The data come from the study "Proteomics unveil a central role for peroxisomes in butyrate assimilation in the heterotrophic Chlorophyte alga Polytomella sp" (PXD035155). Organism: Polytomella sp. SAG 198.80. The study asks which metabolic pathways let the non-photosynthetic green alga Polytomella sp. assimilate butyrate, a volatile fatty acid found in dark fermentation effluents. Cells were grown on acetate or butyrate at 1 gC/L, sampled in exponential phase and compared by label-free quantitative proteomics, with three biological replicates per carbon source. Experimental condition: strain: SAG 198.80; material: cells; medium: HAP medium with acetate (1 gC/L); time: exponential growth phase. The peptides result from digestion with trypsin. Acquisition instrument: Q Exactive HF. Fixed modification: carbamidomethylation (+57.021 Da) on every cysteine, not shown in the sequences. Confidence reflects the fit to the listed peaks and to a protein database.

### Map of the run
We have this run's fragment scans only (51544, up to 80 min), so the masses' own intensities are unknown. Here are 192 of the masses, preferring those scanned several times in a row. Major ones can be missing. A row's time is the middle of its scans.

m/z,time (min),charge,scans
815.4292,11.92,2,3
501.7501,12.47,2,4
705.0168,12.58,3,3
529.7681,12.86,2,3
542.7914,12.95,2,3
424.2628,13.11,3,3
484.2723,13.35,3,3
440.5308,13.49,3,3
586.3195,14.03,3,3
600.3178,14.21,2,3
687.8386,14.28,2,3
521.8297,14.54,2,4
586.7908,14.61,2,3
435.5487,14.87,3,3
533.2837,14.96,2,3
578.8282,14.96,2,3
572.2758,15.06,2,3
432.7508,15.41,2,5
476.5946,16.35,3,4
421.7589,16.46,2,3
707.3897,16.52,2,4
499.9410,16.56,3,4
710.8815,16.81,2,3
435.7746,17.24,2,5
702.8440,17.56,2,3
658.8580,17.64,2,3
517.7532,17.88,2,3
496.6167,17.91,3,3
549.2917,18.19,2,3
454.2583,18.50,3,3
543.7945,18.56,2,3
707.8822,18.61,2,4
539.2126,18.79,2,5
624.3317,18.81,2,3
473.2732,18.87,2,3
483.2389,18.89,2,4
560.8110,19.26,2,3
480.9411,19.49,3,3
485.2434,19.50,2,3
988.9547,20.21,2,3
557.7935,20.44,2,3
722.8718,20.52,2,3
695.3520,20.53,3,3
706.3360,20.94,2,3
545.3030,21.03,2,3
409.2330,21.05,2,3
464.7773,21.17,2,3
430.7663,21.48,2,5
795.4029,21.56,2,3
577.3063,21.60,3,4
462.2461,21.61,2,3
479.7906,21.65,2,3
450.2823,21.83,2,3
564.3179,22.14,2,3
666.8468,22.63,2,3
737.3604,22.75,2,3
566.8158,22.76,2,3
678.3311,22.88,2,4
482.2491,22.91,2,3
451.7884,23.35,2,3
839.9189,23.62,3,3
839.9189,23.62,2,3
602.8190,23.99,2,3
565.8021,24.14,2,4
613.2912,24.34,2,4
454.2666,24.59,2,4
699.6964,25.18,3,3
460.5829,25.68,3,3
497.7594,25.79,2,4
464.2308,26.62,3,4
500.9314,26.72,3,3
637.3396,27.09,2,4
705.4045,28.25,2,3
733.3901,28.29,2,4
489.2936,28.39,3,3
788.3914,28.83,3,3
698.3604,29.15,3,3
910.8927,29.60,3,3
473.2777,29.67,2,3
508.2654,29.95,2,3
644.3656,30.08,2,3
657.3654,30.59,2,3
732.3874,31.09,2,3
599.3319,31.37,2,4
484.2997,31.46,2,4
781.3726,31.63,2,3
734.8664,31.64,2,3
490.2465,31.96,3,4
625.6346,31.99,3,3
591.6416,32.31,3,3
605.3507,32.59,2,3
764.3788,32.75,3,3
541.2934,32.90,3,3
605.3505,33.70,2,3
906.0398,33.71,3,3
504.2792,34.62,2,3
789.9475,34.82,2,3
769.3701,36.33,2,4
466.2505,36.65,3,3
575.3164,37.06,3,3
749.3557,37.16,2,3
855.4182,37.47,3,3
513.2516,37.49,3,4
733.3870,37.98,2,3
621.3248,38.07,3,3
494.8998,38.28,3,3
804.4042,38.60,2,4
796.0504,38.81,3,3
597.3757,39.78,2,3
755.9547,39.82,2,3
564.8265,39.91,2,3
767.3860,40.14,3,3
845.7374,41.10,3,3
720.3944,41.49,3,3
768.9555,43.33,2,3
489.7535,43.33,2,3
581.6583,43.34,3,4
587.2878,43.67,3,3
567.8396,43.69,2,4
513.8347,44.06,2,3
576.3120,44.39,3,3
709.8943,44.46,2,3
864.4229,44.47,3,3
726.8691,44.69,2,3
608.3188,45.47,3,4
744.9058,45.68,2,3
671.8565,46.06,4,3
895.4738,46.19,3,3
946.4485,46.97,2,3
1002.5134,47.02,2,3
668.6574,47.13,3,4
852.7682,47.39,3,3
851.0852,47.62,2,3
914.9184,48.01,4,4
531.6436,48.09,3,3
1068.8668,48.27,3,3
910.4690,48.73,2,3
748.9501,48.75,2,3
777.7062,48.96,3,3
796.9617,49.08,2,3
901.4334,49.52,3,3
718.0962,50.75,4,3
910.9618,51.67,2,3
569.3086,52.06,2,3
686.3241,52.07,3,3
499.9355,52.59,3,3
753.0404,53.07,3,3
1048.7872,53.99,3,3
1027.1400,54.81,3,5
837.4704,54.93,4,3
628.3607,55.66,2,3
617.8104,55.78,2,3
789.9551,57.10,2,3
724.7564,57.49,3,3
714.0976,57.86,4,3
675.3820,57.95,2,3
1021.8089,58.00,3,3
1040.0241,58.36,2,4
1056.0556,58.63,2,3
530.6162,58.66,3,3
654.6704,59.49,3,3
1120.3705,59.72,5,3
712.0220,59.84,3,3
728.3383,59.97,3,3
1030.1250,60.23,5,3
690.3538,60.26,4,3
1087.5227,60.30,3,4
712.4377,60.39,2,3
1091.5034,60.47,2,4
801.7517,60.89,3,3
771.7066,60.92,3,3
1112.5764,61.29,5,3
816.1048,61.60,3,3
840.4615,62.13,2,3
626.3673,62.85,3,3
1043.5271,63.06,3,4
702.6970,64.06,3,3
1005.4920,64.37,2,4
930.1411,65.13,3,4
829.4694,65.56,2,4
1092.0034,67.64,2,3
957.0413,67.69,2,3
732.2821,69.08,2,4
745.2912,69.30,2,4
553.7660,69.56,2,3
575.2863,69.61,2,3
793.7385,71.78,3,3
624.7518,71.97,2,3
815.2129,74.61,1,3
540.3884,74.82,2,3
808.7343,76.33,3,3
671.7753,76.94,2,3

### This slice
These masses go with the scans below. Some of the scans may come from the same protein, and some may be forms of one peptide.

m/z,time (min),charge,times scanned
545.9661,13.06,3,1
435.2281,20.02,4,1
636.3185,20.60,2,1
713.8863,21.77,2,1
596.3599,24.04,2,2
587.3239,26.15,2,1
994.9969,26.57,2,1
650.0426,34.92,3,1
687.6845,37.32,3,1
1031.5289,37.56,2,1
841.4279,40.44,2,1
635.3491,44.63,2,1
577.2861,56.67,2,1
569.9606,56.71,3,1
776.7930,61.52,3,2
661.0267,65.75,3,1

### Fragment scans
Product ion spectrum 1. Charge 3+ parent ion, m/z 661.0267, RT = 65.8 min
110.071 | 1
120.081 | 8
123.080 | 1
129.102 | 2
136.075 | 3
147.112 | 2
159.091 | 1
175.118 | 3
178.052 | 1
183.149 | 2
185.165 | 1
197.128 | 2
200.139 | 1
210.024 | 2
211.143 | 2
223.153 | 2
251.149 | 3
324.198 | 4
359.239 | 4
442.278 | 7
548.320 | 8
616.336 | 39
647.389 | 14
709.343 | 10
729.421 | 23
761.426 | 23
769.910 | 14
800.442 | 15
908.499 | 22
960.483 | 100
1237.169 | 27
Peak annotations: imm. H = 110.07, imm. F = 120.08, y1 = 175.12, internal-LP-CO = 183.15, internal-LP = 211.14, a2 = 223.15, b2 = 251.15, b6^2 = 324.20, y3 = 359.24, b5 = 548.32, y6 = 616.34, b6 = 647.39, y7 = 729.42, b7 = 761.43, b8 = 908.50, y9 = 960.48
First choice: HLPSLVNFICAIGAEIAR, 99%

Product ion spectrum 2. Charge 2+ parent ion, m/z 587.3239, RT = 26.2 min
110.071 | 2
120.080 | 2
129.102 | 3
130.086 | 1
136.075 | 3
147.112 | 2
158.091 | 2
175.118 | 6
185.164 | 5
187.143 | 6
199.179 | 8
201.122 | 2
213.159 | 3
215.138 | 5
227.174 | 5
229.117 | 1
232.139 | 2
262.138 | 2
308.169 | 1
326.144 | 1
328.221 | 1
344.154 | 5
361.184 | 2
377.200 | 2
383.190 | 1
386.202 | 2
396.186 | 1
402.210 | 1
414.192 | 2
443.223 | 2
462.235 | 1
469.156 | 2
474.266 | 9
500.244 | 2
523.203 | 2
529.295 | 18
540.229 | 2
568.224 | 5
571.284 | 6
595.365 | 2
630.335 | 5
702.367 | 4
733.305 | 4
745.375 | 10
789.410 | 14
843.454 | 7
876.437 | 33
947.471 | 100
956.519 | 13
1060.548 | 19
Peak annotations: y1-NH3 = 158.09, y1 = 175.12, a2 = 199.18, internal-SL = 201.12, b2 = 227.17, internal-LD = 229.12, y2 = 232.14, y3-NH3 = 344.15, y3 = 361.18, y7-H2O^2 = 386.20, y4 = 474.27, y5-H2O = 571.28, y6 = 702.37, y7 = 789.41, y8 = 876.44, y9 = 947.47, y10 = 1060.55
First choice: ILASSLDLEGR, 99%

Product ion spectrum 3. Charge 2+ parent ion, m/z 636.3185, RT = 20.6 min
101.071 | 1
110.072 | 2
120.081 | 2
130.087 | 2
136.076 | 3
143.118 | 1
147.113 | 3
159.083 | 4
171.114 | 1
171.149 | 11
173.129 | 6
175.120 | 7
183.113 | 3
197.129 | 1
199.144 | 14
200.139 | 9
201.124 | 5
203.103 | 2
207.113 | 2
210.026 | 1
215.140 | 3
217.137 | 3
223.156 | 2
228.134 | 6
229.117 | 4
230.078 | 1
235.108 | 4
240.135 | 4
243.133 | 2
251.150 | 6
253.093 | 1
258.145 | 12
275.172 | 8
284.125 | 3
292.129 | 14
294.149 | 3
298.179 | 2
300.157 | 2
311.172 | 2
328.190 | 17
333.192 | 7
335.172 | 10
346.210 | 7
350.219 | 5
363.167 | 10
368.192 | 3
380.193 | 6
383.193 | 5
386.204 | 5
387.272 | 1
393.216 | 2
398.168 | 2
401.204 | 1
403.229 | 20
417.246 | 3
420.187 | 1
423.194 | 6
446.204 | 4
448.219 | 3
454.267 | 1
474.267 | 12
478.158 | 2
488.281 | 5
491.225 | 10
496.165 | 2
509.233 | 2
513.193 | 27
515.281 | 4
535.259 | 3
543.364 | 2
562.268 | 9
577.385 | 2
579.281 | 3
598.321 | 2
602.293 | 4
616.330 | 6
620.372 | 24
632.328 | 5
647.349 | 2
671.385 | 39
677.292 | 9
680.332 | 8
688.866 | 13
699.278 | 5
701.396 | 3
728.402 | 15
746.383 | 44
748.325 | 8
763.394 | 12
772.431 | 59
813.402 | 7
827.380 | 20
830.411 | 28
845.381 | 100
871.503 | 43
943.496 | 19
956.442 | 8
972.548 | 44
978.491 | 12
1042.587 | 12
Peak annotations: y1-NH3 = 130.09, y1 = 147.11, a2 = 171.15, b2 = 199.14, internal-PAD = 284.13, b3 = 328.19, y2 = 333.19, internal-VPAD = 383.19, internal-PADN = 398.17, y7^2 = 423.19, y3 = 448.22, internal-PADND = 513.19, y4 = 562.27, y5 = 677.29, internal-PADNDW = 699.28, y6 = 748.33, y7-H2O = 827.38, y7 = 845.38
First choice: VVEVPADNDWK, 99%

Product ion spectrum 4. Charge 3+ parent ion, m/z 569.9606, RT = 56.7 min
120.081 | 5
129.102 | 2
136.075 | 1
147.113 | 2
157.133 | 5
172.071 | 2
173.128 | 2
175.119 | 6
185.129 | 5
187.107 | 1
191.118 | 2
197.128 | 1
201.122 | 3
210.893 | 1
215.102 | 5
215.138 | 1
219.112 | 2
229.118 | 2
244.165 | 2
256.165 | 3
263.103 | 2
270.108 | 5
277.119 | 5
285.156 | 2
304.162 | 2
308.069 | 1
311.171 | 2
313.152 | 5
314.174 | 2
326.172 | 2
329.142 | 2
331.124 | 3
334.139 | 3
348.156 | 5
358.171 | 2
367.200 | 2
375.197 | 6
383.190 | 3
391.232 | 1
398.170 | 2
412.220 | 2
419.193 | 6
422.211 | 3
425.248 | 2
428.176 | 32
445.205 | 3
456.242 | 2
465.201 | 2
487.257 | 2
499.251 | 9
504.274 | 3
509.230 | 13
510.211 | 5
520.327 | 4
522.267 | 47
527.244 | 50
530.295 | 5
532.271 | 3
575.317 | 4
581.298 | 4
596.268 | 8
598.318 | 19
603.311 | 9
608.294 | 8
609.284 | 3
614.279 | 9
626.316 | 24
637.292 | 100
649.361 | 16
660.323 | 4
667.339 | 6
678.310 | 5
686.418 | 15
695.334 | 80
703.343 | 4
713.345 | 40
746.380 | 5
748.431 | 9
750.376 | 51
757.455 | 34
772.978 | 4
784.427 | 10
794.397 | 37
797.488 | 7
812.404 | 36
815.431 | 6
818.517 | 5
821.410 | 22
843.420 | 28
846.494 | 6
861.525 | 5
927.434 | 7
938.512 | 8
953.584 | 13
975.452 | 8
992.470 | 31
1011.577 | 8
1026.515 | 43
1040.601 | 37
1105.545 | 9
Peak annotations: imm. F = 120.08, a2 = 157.13, y1 = 175.12, b2 = 185.13, b3 = 256.17, internal-LGN = 285.16, y2 = 304.16, internal-DFA = 334.14, internal-AFE = 348.16, y3-NH3 = 358.17, y3 = 375.20, internal-AAFE = 419.19, y4 = 522.27, b5 = 532.27, a6 = 575.32, b6 = 603.31, y5 = 637.29, y6 = 750.38, y7 = 821.41, y9-NH3 = 975.45, y9 = 992.47, y10 = 1105.55
First choice: LAAFEALGNAIDFAER, 99%

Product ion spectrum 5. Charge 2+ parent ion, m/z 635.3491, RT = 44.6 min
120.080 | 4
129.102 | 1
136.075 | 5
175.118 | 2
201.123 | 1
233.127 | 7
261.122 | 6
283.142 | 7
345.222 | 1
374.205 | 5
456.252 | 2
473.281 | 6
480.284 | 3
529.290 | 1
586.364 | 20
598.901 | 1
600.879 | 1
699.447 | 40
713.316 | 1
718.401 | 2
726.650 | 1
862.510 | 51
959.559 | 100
Peak annotations: imm. F = 120.08, imm. Y = 136.08, y1 = 175.12, internal-YP-CO = 233.13, internal-YP = 261.12, a2 = 283.14, y3 = 345.22, internal-PYL = 374.21, y4-NH3 = 456.25, y4 = 473.28, y8^2 = 480.28, y5 = 586.36, y6 = 699.45, y7 = 862.51, y8 = 959.56
First choice: FYPYLIQGLR, 99%

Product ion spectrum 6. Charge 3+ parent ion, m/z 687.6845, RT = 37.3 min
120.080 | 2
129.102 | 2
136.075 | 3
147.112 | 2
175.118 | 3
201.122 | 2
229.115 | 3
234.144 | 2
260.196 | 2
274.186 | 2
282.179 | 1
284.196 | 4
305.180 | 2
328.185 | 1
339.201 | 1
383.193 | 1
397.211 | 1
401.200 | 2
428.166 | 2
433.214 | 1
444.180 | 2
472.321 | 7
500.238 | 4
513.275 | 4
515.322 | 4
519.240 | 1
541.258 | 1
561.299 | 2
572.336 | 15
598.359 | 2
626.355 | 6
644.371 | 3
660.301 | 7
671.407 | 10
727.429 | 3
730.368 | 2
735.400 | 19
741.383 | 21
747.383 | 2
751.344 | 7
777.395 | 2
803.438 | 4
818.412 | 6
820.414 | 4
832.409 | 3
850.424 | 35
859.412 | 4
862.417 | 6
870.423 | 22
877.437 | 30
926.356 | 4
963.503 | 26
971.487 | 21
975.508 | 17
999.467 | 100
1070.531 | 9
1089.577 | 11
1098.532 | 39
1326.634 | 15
Peak annotations: y1-H2O = 129.10, imm. Y = 136.08, y1 = 147.11, y4-NH3^2 = 201.12, internal-LD = 229.12, y2 = 234.14, internal-PLA = 282.18, y3 = 305.18, internal-VLD = 328.19, internal-GPLA = 339.20, b8^2 = 500.24, b4 = 513.28, b9-NH3^2 = 541.26, y6 = 572.34, a5 = 598.36, b5 = 626.36, y7 = 735.40, b6 = 741.38, y8-H2O = 832.41, y8 = 850.42, b7 = 870.42, y9 = 963.50, b8 = 999.47, b9 = 1098.53, b11 = 1326.63
First choice: LRDQLDEEVLDYGPLASK, 99%

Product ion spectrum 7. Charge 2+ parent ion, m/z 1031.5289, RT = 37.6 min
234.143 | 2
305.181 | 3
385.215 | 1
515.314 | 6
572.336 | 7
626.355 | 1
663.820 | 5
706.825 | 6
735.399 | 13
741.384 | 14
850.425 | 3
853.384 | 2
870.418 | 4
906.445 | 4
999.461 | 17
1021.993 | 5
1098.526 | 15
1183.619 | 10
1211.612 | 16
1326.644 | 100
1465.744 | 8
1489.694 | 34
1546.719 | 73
Peak annotations: y2 = 234.14, y3 = 305.18, b3 = 385.22, y5 = 515.31, y6 = 572.34, b5 = 626.36, b11^2 = 663.82, y7 = 735.40, b6 = 741.38, y8 = 850.43, b7-NH3 = 853.38, b7 = 870.42, b8 = 999.46, precursor-H2O^2 = 1021.99, b9 = 1098.53, a10 = 1183.62, b10 = 1211.61, b11 = 1326.64, b12 = 1489.69, b13 = 1546.72
First choice: LRDQLDEEVLDYGPLASK at M+1, 99%

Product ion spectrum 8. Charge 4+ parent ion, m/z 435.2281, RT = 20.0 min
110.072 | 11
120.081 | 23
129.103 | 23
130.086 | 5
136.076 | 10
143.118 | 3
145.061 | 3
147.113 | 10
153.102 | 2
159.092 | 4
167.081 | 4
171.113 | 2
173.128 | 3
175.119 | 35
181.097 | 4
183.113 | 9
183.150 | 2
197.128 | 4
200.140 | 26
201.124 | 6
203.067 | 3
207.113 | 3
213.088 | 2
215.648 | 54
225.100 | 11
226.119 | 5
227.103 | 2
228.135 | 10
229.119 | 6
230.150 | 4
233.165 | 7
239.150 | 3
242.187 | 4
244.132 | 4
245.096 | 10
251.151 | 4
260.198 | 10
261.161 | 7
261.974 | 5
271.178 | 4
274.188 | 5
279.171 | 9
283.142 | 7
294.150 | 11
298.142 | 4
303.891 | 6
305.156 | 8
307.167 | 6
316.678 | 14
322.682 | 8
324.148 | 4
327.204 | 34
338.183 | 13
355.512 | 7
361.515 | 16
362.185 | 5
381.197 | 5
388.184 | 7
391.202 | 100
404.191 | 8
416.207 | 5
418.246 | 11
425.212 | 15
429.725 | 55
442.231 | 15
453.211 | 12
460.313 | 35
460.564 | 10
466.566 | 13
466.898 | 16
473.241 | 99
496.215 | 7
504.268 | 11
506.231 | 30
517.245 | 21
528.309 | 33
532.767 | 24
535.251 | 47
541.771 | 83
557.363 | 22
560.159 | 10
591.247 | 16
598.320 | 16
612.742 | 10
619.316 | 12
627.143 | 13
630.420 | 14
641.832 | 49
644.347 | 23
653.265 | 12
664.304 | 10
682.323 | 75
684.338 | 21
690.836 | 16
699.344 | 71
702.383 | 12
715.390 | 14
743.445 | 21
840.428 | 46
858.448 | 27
Peak annotations: imm. H = 110.07, internal-SL-CO = 173.13, y1 = 175.12, internal-SL-H2O = 183.11, a2 = 200.14, internal-SL = 201.12, internal-DS = 203.07, y3^2 = 215.65, internal-HS = 225.10, internal-PE = 227.10, b2 = 228.14, internal-ID = 229.12, internal-LH = 251.15, y5^2 = 316.68, internal-SLH = 338.18, y9^3 = 361.52, y6^2 = 381.20, internal-SLHS = 425.21, y7^2 = 429.73, internal-DSLH = 453.21, y12^3 = 466.57, y12^3+i = 466.90, y8^2 = 473.24, y9-H2O^2 = 532.77, y9^2 = 541.77, y10^2 = 598.32, y11^2 = 641.83, y12-NH3^2 = 690.84, y12^2 = 699.34, y7-H2O = 840.43, y7 = 858.45
First choice: NLIDSLHSPESDVRR, 99%

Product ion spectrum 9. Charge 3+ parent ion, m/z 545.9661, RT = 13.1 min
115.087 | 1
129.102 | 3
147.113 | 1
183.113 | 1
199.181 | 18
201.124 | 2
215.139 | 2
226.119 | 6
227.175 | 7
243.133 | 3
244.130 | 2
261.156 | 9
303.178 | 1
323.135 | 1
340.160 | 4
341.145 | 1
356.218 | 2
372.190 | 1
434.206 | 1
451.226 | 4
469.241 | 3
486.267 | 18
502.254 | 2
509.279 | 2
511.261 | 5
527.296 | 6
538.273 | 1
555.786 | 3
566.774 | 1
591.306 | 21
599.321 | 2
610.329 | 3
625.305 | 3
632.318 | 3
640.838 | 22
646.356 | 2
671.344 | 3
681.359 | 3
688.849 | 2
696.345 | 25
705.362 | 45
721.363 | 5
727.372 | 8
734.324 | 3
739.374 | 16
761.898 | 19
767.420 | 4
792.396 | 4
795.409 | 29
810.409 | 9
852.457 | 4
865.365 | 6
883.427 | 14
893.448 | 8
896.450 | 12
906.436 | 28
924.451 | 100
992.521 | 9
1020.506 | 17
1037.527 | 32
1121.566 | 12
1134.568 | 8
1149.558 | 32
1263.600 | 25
Peak annotations: y1-H2O = 129.10, y1 = 147.11, a2 = 199.18, b2 = 227.18, y2-NH3 = 244.13, y2 = 261.16, internal-NPQ = 340.16, b3 = 356.22, y3-NH3 = 372.19, y4-NH3 = 469.24, y4 = 486.27, y9-H2O^2 = 511.26, y10^2 = 555.79, y11^2 = 591.31, y12^2 = 640.84, y6 = 671.34, y13^2 = 705.36, y14^2 = 761.90, y8 = 883.43
First choice: LLEVAARPDANPQNK, 99%

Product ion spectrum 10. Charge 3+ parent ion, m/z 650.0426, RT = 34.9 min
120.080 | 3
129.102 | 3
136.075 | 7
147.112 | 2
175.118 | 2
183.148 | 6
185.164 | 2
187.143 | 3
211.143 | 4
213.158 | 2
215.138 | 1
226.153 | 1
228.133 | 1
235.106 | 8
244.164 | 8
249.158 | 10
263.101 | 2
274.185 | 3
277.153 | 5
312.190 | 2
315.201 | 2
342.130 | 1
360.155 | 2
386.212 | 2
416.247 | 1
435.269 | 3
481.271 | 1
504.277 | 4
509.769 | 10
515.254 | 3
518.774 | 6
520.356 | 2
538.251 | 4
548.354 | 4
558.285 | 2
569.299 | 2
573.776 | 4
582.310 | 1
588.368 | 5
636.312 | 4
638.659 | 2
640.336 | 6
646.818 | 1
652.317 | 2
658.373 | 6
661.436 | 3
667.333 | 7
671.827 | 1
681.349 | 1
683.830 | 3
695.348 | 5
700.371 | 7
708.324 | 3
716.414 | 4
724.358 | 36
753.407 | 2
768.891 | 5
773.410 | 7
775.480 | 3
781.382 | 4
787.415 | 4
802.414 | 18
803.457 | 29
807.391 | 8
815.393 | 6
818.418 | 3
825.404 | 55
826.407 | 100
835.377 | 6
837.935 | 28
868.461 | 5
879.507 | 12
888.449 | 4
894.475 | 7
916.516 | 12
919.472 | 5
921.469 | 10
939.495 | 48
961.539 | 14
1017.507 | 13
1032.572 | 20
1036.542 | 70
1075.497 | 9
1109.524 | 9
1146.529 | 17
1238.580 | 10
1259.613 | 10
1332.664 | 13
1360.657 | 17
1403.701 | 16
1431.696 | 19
Peak annotations: y1-H2O = 129.10, y1 = 147.11, y4^2 = 244.16, b4 = 435.27, b9^2 = 481.27, a5 = 520.36, b5 = 548.35, y5 = 588.37, b6 = 661.44, b7 = 775.48, y7 = 803.46, b9 = 961.54, b10 = 1032.57
First choice: LLAHLLNEGAISQTQLVK, 90%
Probable co-eluting peptide: DFPLTGYTEVR, charge 2, m/z 649.33; its peaks: y1 = 175.12, b2 = 263.10, y2 = 274.19, b3 = 360.16, y4 = 504.28, y5 = 667.33, y6 = 724.36, y7 = 825.40

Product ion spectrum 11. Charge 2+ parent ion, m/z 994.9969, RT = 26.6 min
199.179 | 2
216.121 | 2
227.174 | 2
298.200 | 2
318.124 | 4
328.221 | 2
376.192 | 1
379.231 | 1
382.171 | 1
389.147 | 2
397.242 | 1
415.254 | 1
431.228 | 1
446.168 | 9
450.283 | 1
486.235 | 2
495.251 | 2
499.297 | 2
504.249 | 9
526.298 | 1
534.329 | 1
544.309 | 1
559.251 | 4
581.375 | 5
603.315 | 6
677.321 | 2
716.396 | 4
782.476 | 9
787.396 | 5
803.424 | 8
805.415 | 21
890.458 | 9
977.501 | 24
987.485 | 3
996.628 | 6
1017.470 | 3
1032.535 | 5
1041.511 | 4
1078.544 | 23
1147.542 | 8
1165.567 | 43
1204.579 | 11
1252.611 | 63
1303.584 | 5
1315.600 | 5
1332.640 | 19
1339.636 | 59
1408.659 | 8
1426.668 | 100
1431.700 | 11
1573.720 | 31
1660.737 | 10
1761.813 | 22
Peak annotations: a2 = 199.18, b2 = 227.17, b3 = 328.22, y3 = 376.19, b4-H2O = 397.24, b4 = 415.25, y4-H2O = 486.24, y4 = 504.25, b5-H2O = 544.31, y5 = 603.32, y6 = 716.40, y7 = 803.42, b8-H2O = 805.42, y8 = 890.46, y9 = 977.50, y10 = 1078.54, y11 = 1165.57, y12 = 1252.61, y13 = 1339.64, y14-H2O = 1408.66, y14 = 1426.67, y15 = 1573.72, y17 = 1761.81
First choice: LLTSFSSSSTSSSLVQNSR at M+1, 99%

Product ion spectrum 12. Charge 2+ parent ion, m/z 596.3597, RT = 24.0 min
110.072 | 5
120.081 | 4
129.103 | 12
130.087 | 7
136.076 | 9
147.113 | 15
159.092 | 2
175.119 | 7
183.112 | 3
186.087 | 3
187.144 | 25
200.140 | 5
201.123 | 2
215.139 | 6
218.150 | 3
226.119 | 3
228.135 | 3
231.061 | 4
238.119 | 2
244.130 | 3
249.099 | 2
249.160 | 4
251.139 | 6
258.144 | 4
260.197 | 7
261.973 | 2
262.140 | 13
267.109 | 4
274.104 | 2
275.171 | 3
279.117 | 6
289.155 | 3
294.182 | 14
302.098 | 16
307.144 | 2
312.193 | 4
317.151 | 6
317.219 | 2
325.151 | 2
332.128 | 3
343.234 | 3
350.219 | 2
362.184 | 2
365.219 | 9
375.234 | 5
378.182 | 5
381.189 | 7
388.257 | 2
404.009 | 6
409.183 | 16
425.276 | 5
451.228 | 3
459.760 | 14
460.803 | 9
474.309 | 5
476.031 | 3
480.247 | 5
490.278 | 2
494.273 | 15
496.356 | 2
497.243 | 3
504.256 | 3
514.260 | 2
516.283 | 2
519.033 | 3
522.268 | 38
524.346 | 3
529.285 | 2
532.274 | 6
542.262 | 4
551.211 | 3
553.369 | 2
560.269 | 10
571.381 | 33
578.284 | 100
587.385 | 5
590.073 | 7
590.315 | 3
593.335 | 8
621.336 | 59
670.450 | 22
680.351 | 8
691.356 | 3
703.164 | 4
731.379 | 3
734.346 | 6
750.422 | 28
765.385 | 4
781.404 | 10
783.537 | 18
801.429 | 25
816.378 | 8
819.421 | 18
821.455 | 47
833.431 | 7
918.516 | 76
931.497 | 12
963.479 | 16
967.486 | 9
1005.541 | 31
Peak annotations: imm. H = 110.07, y1-H2O = 129.10, y1-NH3 = 130.09, y1 = 147.11, a3 = 244.13, y2 = 260.20, internal-PTL-H2O = 294.18, internal-PTL = 312.19, internal-HLV = 350.22, a4 = 381.19, b4 = 409.18, internal-PTLL = 425.28, internal-AEHL = 451.23, y8^2 = 460.80, a5 = 494.27, b5-H2O = 504.26, b5 = 522.27, y5-H2O = 553.37, y5 = 571.38, b6 = 621.34, y6 = 670.45, y7 = 783.54, b8-H2O = 801.43
First choice: AAEHLVPTLLK, 99%

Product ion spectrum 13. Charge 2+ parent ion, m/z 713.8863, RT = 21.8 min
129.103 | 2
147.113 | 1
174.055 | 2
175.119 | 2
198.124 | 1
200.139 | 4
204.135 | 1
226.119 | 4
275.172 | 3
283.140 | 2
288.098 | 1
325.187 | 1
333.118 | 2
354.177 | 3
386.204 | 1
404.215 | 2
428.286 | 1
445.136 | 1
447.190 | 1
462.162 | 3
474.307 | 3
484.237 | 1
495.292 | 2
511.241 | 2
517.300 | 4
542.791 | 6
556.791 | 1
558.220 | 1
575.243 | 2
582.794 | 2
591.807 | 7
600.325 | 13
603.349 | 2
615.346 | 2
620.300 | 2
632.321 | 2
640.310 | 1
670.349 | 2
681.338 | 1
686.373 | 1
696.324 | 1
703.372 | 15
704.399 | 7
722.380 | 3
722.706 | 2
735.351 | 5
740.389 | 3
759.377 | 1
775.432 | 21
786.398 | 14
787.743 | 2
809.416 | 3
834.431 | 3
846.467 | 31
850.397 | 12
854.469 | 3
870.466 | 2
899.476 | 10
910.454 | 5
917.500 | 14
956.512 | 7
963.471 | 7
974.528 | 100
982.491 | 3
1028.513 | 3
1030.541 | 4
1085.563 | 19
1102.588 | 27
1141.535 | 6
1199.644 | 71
Peak annotations: y1 = 175.12, internal-PQ-CO = 198.12, a2 = 200.14, internal-PQ = 226.12, internal-PQG = 283.14, b3 = 325.19, internal-PQGA = 354.18, y4 = 474.31, y11-H2O^2 = 542.79, y12-NH3^2 = 591.81, y12^2 = 600.33, y5 = 603.35, y6 = 704.40, y7 = 775.43, y8 = 846.47, y9 = 917.50, y10-H2O = 956.51, y10 = 974.53, y11-NH3 = 1085.56, y11 = 1102.59, y12 = 1199.64
First choice: NLPQGAAATESLVR, 99%

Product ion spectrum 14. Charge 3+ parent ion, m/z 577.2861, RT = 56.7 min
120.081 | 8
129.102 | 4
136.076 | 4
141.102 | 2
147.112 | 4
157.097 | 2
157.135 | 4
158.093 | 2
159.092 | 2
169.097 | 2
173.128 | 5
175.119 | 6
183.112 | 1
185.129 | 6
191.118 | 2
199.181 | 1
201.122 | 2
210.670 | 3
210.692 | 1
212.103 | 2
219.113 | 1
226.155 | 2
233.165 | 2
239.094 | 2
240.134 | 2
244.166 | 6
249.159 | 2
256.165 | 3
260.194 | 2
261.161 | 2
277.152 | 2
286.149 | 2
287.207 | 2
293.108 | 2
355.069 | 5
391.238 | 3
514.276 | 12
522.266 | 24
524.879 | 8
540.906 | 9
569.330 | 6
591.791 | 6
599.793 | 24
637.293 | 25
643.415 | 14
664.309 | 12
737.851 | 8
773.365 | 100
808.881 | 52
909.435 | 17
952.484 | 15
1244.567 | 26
Against scan 4, this peptide measures about 21.98 Da heavier. Shared peaks include scan 4's b2, b3, y1, y4 and y5.
Peak annotations: imm. F = 120.08, a2 = 157.14, y1-NH3 = 158.09, y1 = 175.12, b2 = 185.13, internal-AF-CO = 191.12, internal-AF = 219.11, b3 = 256.17, y2-H2O = 286.15, y4 = 522.27, y5 = 637.29, y12^2 = 664.31, y13^2 = 737.85, y14^2 = 773.37, y15^2 = 808.88, b9 = 909.44
First choice: LAAFEALGNAIDFAER with a sodium ion in place of a proton (+21.982 Da); the site is not settled, 90%

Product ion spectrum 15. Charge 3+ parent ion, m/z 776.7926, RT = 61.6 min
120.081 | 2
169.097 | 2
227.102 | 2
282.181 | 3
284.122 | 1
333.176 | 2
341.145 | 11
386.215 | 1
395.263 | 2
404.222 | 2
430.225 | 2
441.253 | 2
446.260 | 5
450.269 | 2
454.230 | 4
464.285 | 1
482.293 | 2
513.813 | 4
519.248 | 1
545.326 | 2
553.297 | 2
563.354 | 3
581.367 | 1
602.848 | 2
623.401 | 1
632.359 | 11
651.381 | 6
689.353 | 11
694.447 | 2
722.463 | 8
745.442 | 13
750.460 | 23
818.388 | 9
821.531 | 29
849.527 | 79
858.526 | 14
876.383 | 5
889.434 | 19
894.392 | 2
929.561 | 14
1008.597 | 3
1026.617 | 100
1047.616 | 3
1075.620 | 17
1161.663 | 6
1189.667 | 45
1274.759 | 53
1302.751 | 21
Peak annotations: internal-PA = 169.10, internal-PE = 227.10, internal-LPA = 282.18, y3 = 333.18, internal-PEN = 341.15, internal-LPAL = 395.26, b4 = 441.25, y4 = 446.26, internal-PENL = 454.23, internal-PALLS = 482.29, y10^2 = 513.81, y5 = 545.33, internal-PALLSV = 581.37, y6 = 632.36, a7 = 722.46, y7 = 745.44, b7 = 750.46, a8 = 821.53, b8 = 849.53, y8 = 858.53, y9 = 929.56, y10-H2O = 1008.60, y10 = 1026.62, b10 = 1075.62, a11 = 1161.66, b11 = 1189.67, a12 = 1274.76, b12 = 1302.75
First choice: GLNRPLVVPENLPALLSVLGEK, 99%

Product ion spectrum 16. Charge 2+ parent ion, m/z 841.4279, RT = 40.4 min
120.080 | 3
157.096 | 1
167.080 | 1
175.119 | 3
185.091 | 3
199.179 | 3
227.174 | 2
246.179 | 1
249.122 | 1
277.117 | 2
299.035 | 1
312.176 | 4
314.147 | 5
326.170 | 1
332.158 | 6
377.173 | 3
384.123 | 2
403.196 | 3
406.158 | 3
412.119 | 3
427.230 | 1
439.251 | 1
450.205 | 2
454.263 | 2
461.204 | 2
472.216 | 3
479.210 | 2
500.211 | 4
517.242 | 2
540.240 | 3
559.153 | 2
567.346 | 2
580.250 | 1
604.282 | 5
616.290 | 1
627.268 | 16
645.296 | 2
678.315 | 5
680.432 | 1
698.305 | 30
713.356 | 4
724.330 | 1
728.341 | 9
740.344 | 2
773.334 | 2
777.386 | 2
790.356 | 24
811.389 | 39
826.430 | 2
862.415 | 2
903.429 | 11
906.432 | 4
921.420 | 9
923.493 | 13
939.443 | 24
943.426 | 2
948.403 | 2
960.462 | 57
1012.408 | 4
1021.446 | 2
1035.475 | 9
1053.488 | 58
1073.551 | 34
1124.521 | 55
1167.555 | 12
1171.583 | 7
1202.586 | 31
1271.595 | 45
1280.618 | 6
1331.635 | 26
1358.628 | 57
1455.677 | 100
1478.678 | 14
Peak annotations: imm. F = 120.08, internal-PS-CO = 157.10, internal-PS-H2O = 167.08, y1 = 175.12, internal-PS = 185.09, a2 = 199.18, b2 = 227.17, internal-PSF-H2O = 314.15, internal-PSF = 332.16, y3 = 377.17, internal-PSFA = 403.20, internal-ANQL = 427.23, y4 = 540.24, y5 = 627.27, internal-PSFANQ = 645.30, y6 = 698.31, y13^2 = 728.34, y7 = 811.39, y8 = 939.44, y9-H2O = 1035.48, y9 = 1053.49, y10 = 1124.52, y11 = 1271.60, y12 = 1358.63, y13 = 1455.68
First choice: ILPSFANQLASYSDR, 99%

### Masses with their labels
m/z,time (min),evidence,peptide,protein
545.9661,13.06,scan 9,LLEVAARPDANPQNK,Importin N-terminal domain-containing protein (A0A7S0VBW1)
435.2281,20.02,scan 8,NLIDSLHSPESDVRR,Importin N-terminal domain-containing protein (A0A7S0VBW1)
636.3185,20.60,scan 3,VVEVPADNDWK,Ribosome biogenesis protein NSA1 (A0A7S0UTP7)
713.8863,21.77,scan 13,NLPQGAAATESLVR,Importin N-terminal domain-containing protein (A0A7S0VBW1)
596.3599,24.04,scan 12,AAEHLVPTLLK,Importin N-terminal domain-containing protein (A0A7S0VBW1)
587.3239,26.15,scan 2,ILASSLDLEGR,Ribosome biogenesis protein NSA1 (A0A7S0UTP7)
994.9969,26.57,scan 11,LLTSFSSSSTSSSLVQNSR at M+1,Ribosome biogenesis protein NSA1 (A0A7S0UTP7)
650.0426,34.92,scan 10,LLAHLLNEGAISQTQLVK,MI domain-containing protein (A0A7S0VDS0)
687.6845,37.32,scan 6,LRDQLDEEVLDYGPLASK,MI domain-containing protein (A0A7S0VDS0)
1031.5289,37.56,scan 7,LRDQLDEEVLDYGPLASK at M+1,MI domain-containing protein (A0A7S0VDS0)
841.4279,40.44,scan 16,ILPSFANQLASYSDR,Importin N-terminal domain-containing protein (A0A7S0VBW1)
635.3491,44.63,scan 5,FYPYLIQGLR,Importin N-terminal domain-containing protein (A0A7S0VBW1)
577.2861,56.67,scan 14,"LAAFEALGNAIDFAER, carrying a sodium ion in place of a proton (+21.982 Da) at an undetermined site",Importin N-terminal domain-containing protein (A0A7S0VBW1)
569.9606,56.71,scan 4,LAAFEALGNAIDFAER,Importin N-terminal domain-containing protein (A0A7S0VBW1)
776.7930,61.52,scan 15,GLNRPLVVPENLPALLSVLGEK,Importin N-terminal domain-containing protein (A0A7S0VBW1)
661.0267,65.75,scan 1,HLPSLVNFICAIGAEIAR,Importin N-terminal domain-containing protein (A0A7S0VBW1)

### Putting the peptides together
- Scans 1, 4, 5, 8, 9, 12, 13, 14, 15 and 16: 9 peptides of Importin N-terminal domain-containing protein (PPAR00522_LOCUS17982, A0A7S0VBW1, Polytomella parva). These scans cover residues 102-116, 201-216, 317-327, 448-469, 511-525, 655-664, 793-824 and 846-860 of its 899 residues.
- Scans 2, 3 and 11: 3 peptides of Ribosome biogenesis protein NSA1 (PPAR00522_LOCUS5335, A0A7S0UTP7, Polytomella parva). These scans cover residues 26-36, 93-111 and 190-200 of its 371 residues.
- Scans 6, 7 and 10: 2 peptides of MI domain-containing protein (PPAR00522_LOCUS18303, A0A7S0VDS0, Polytomella parva). These scans cover residues 138-155 and 160-177 of its 195 residues.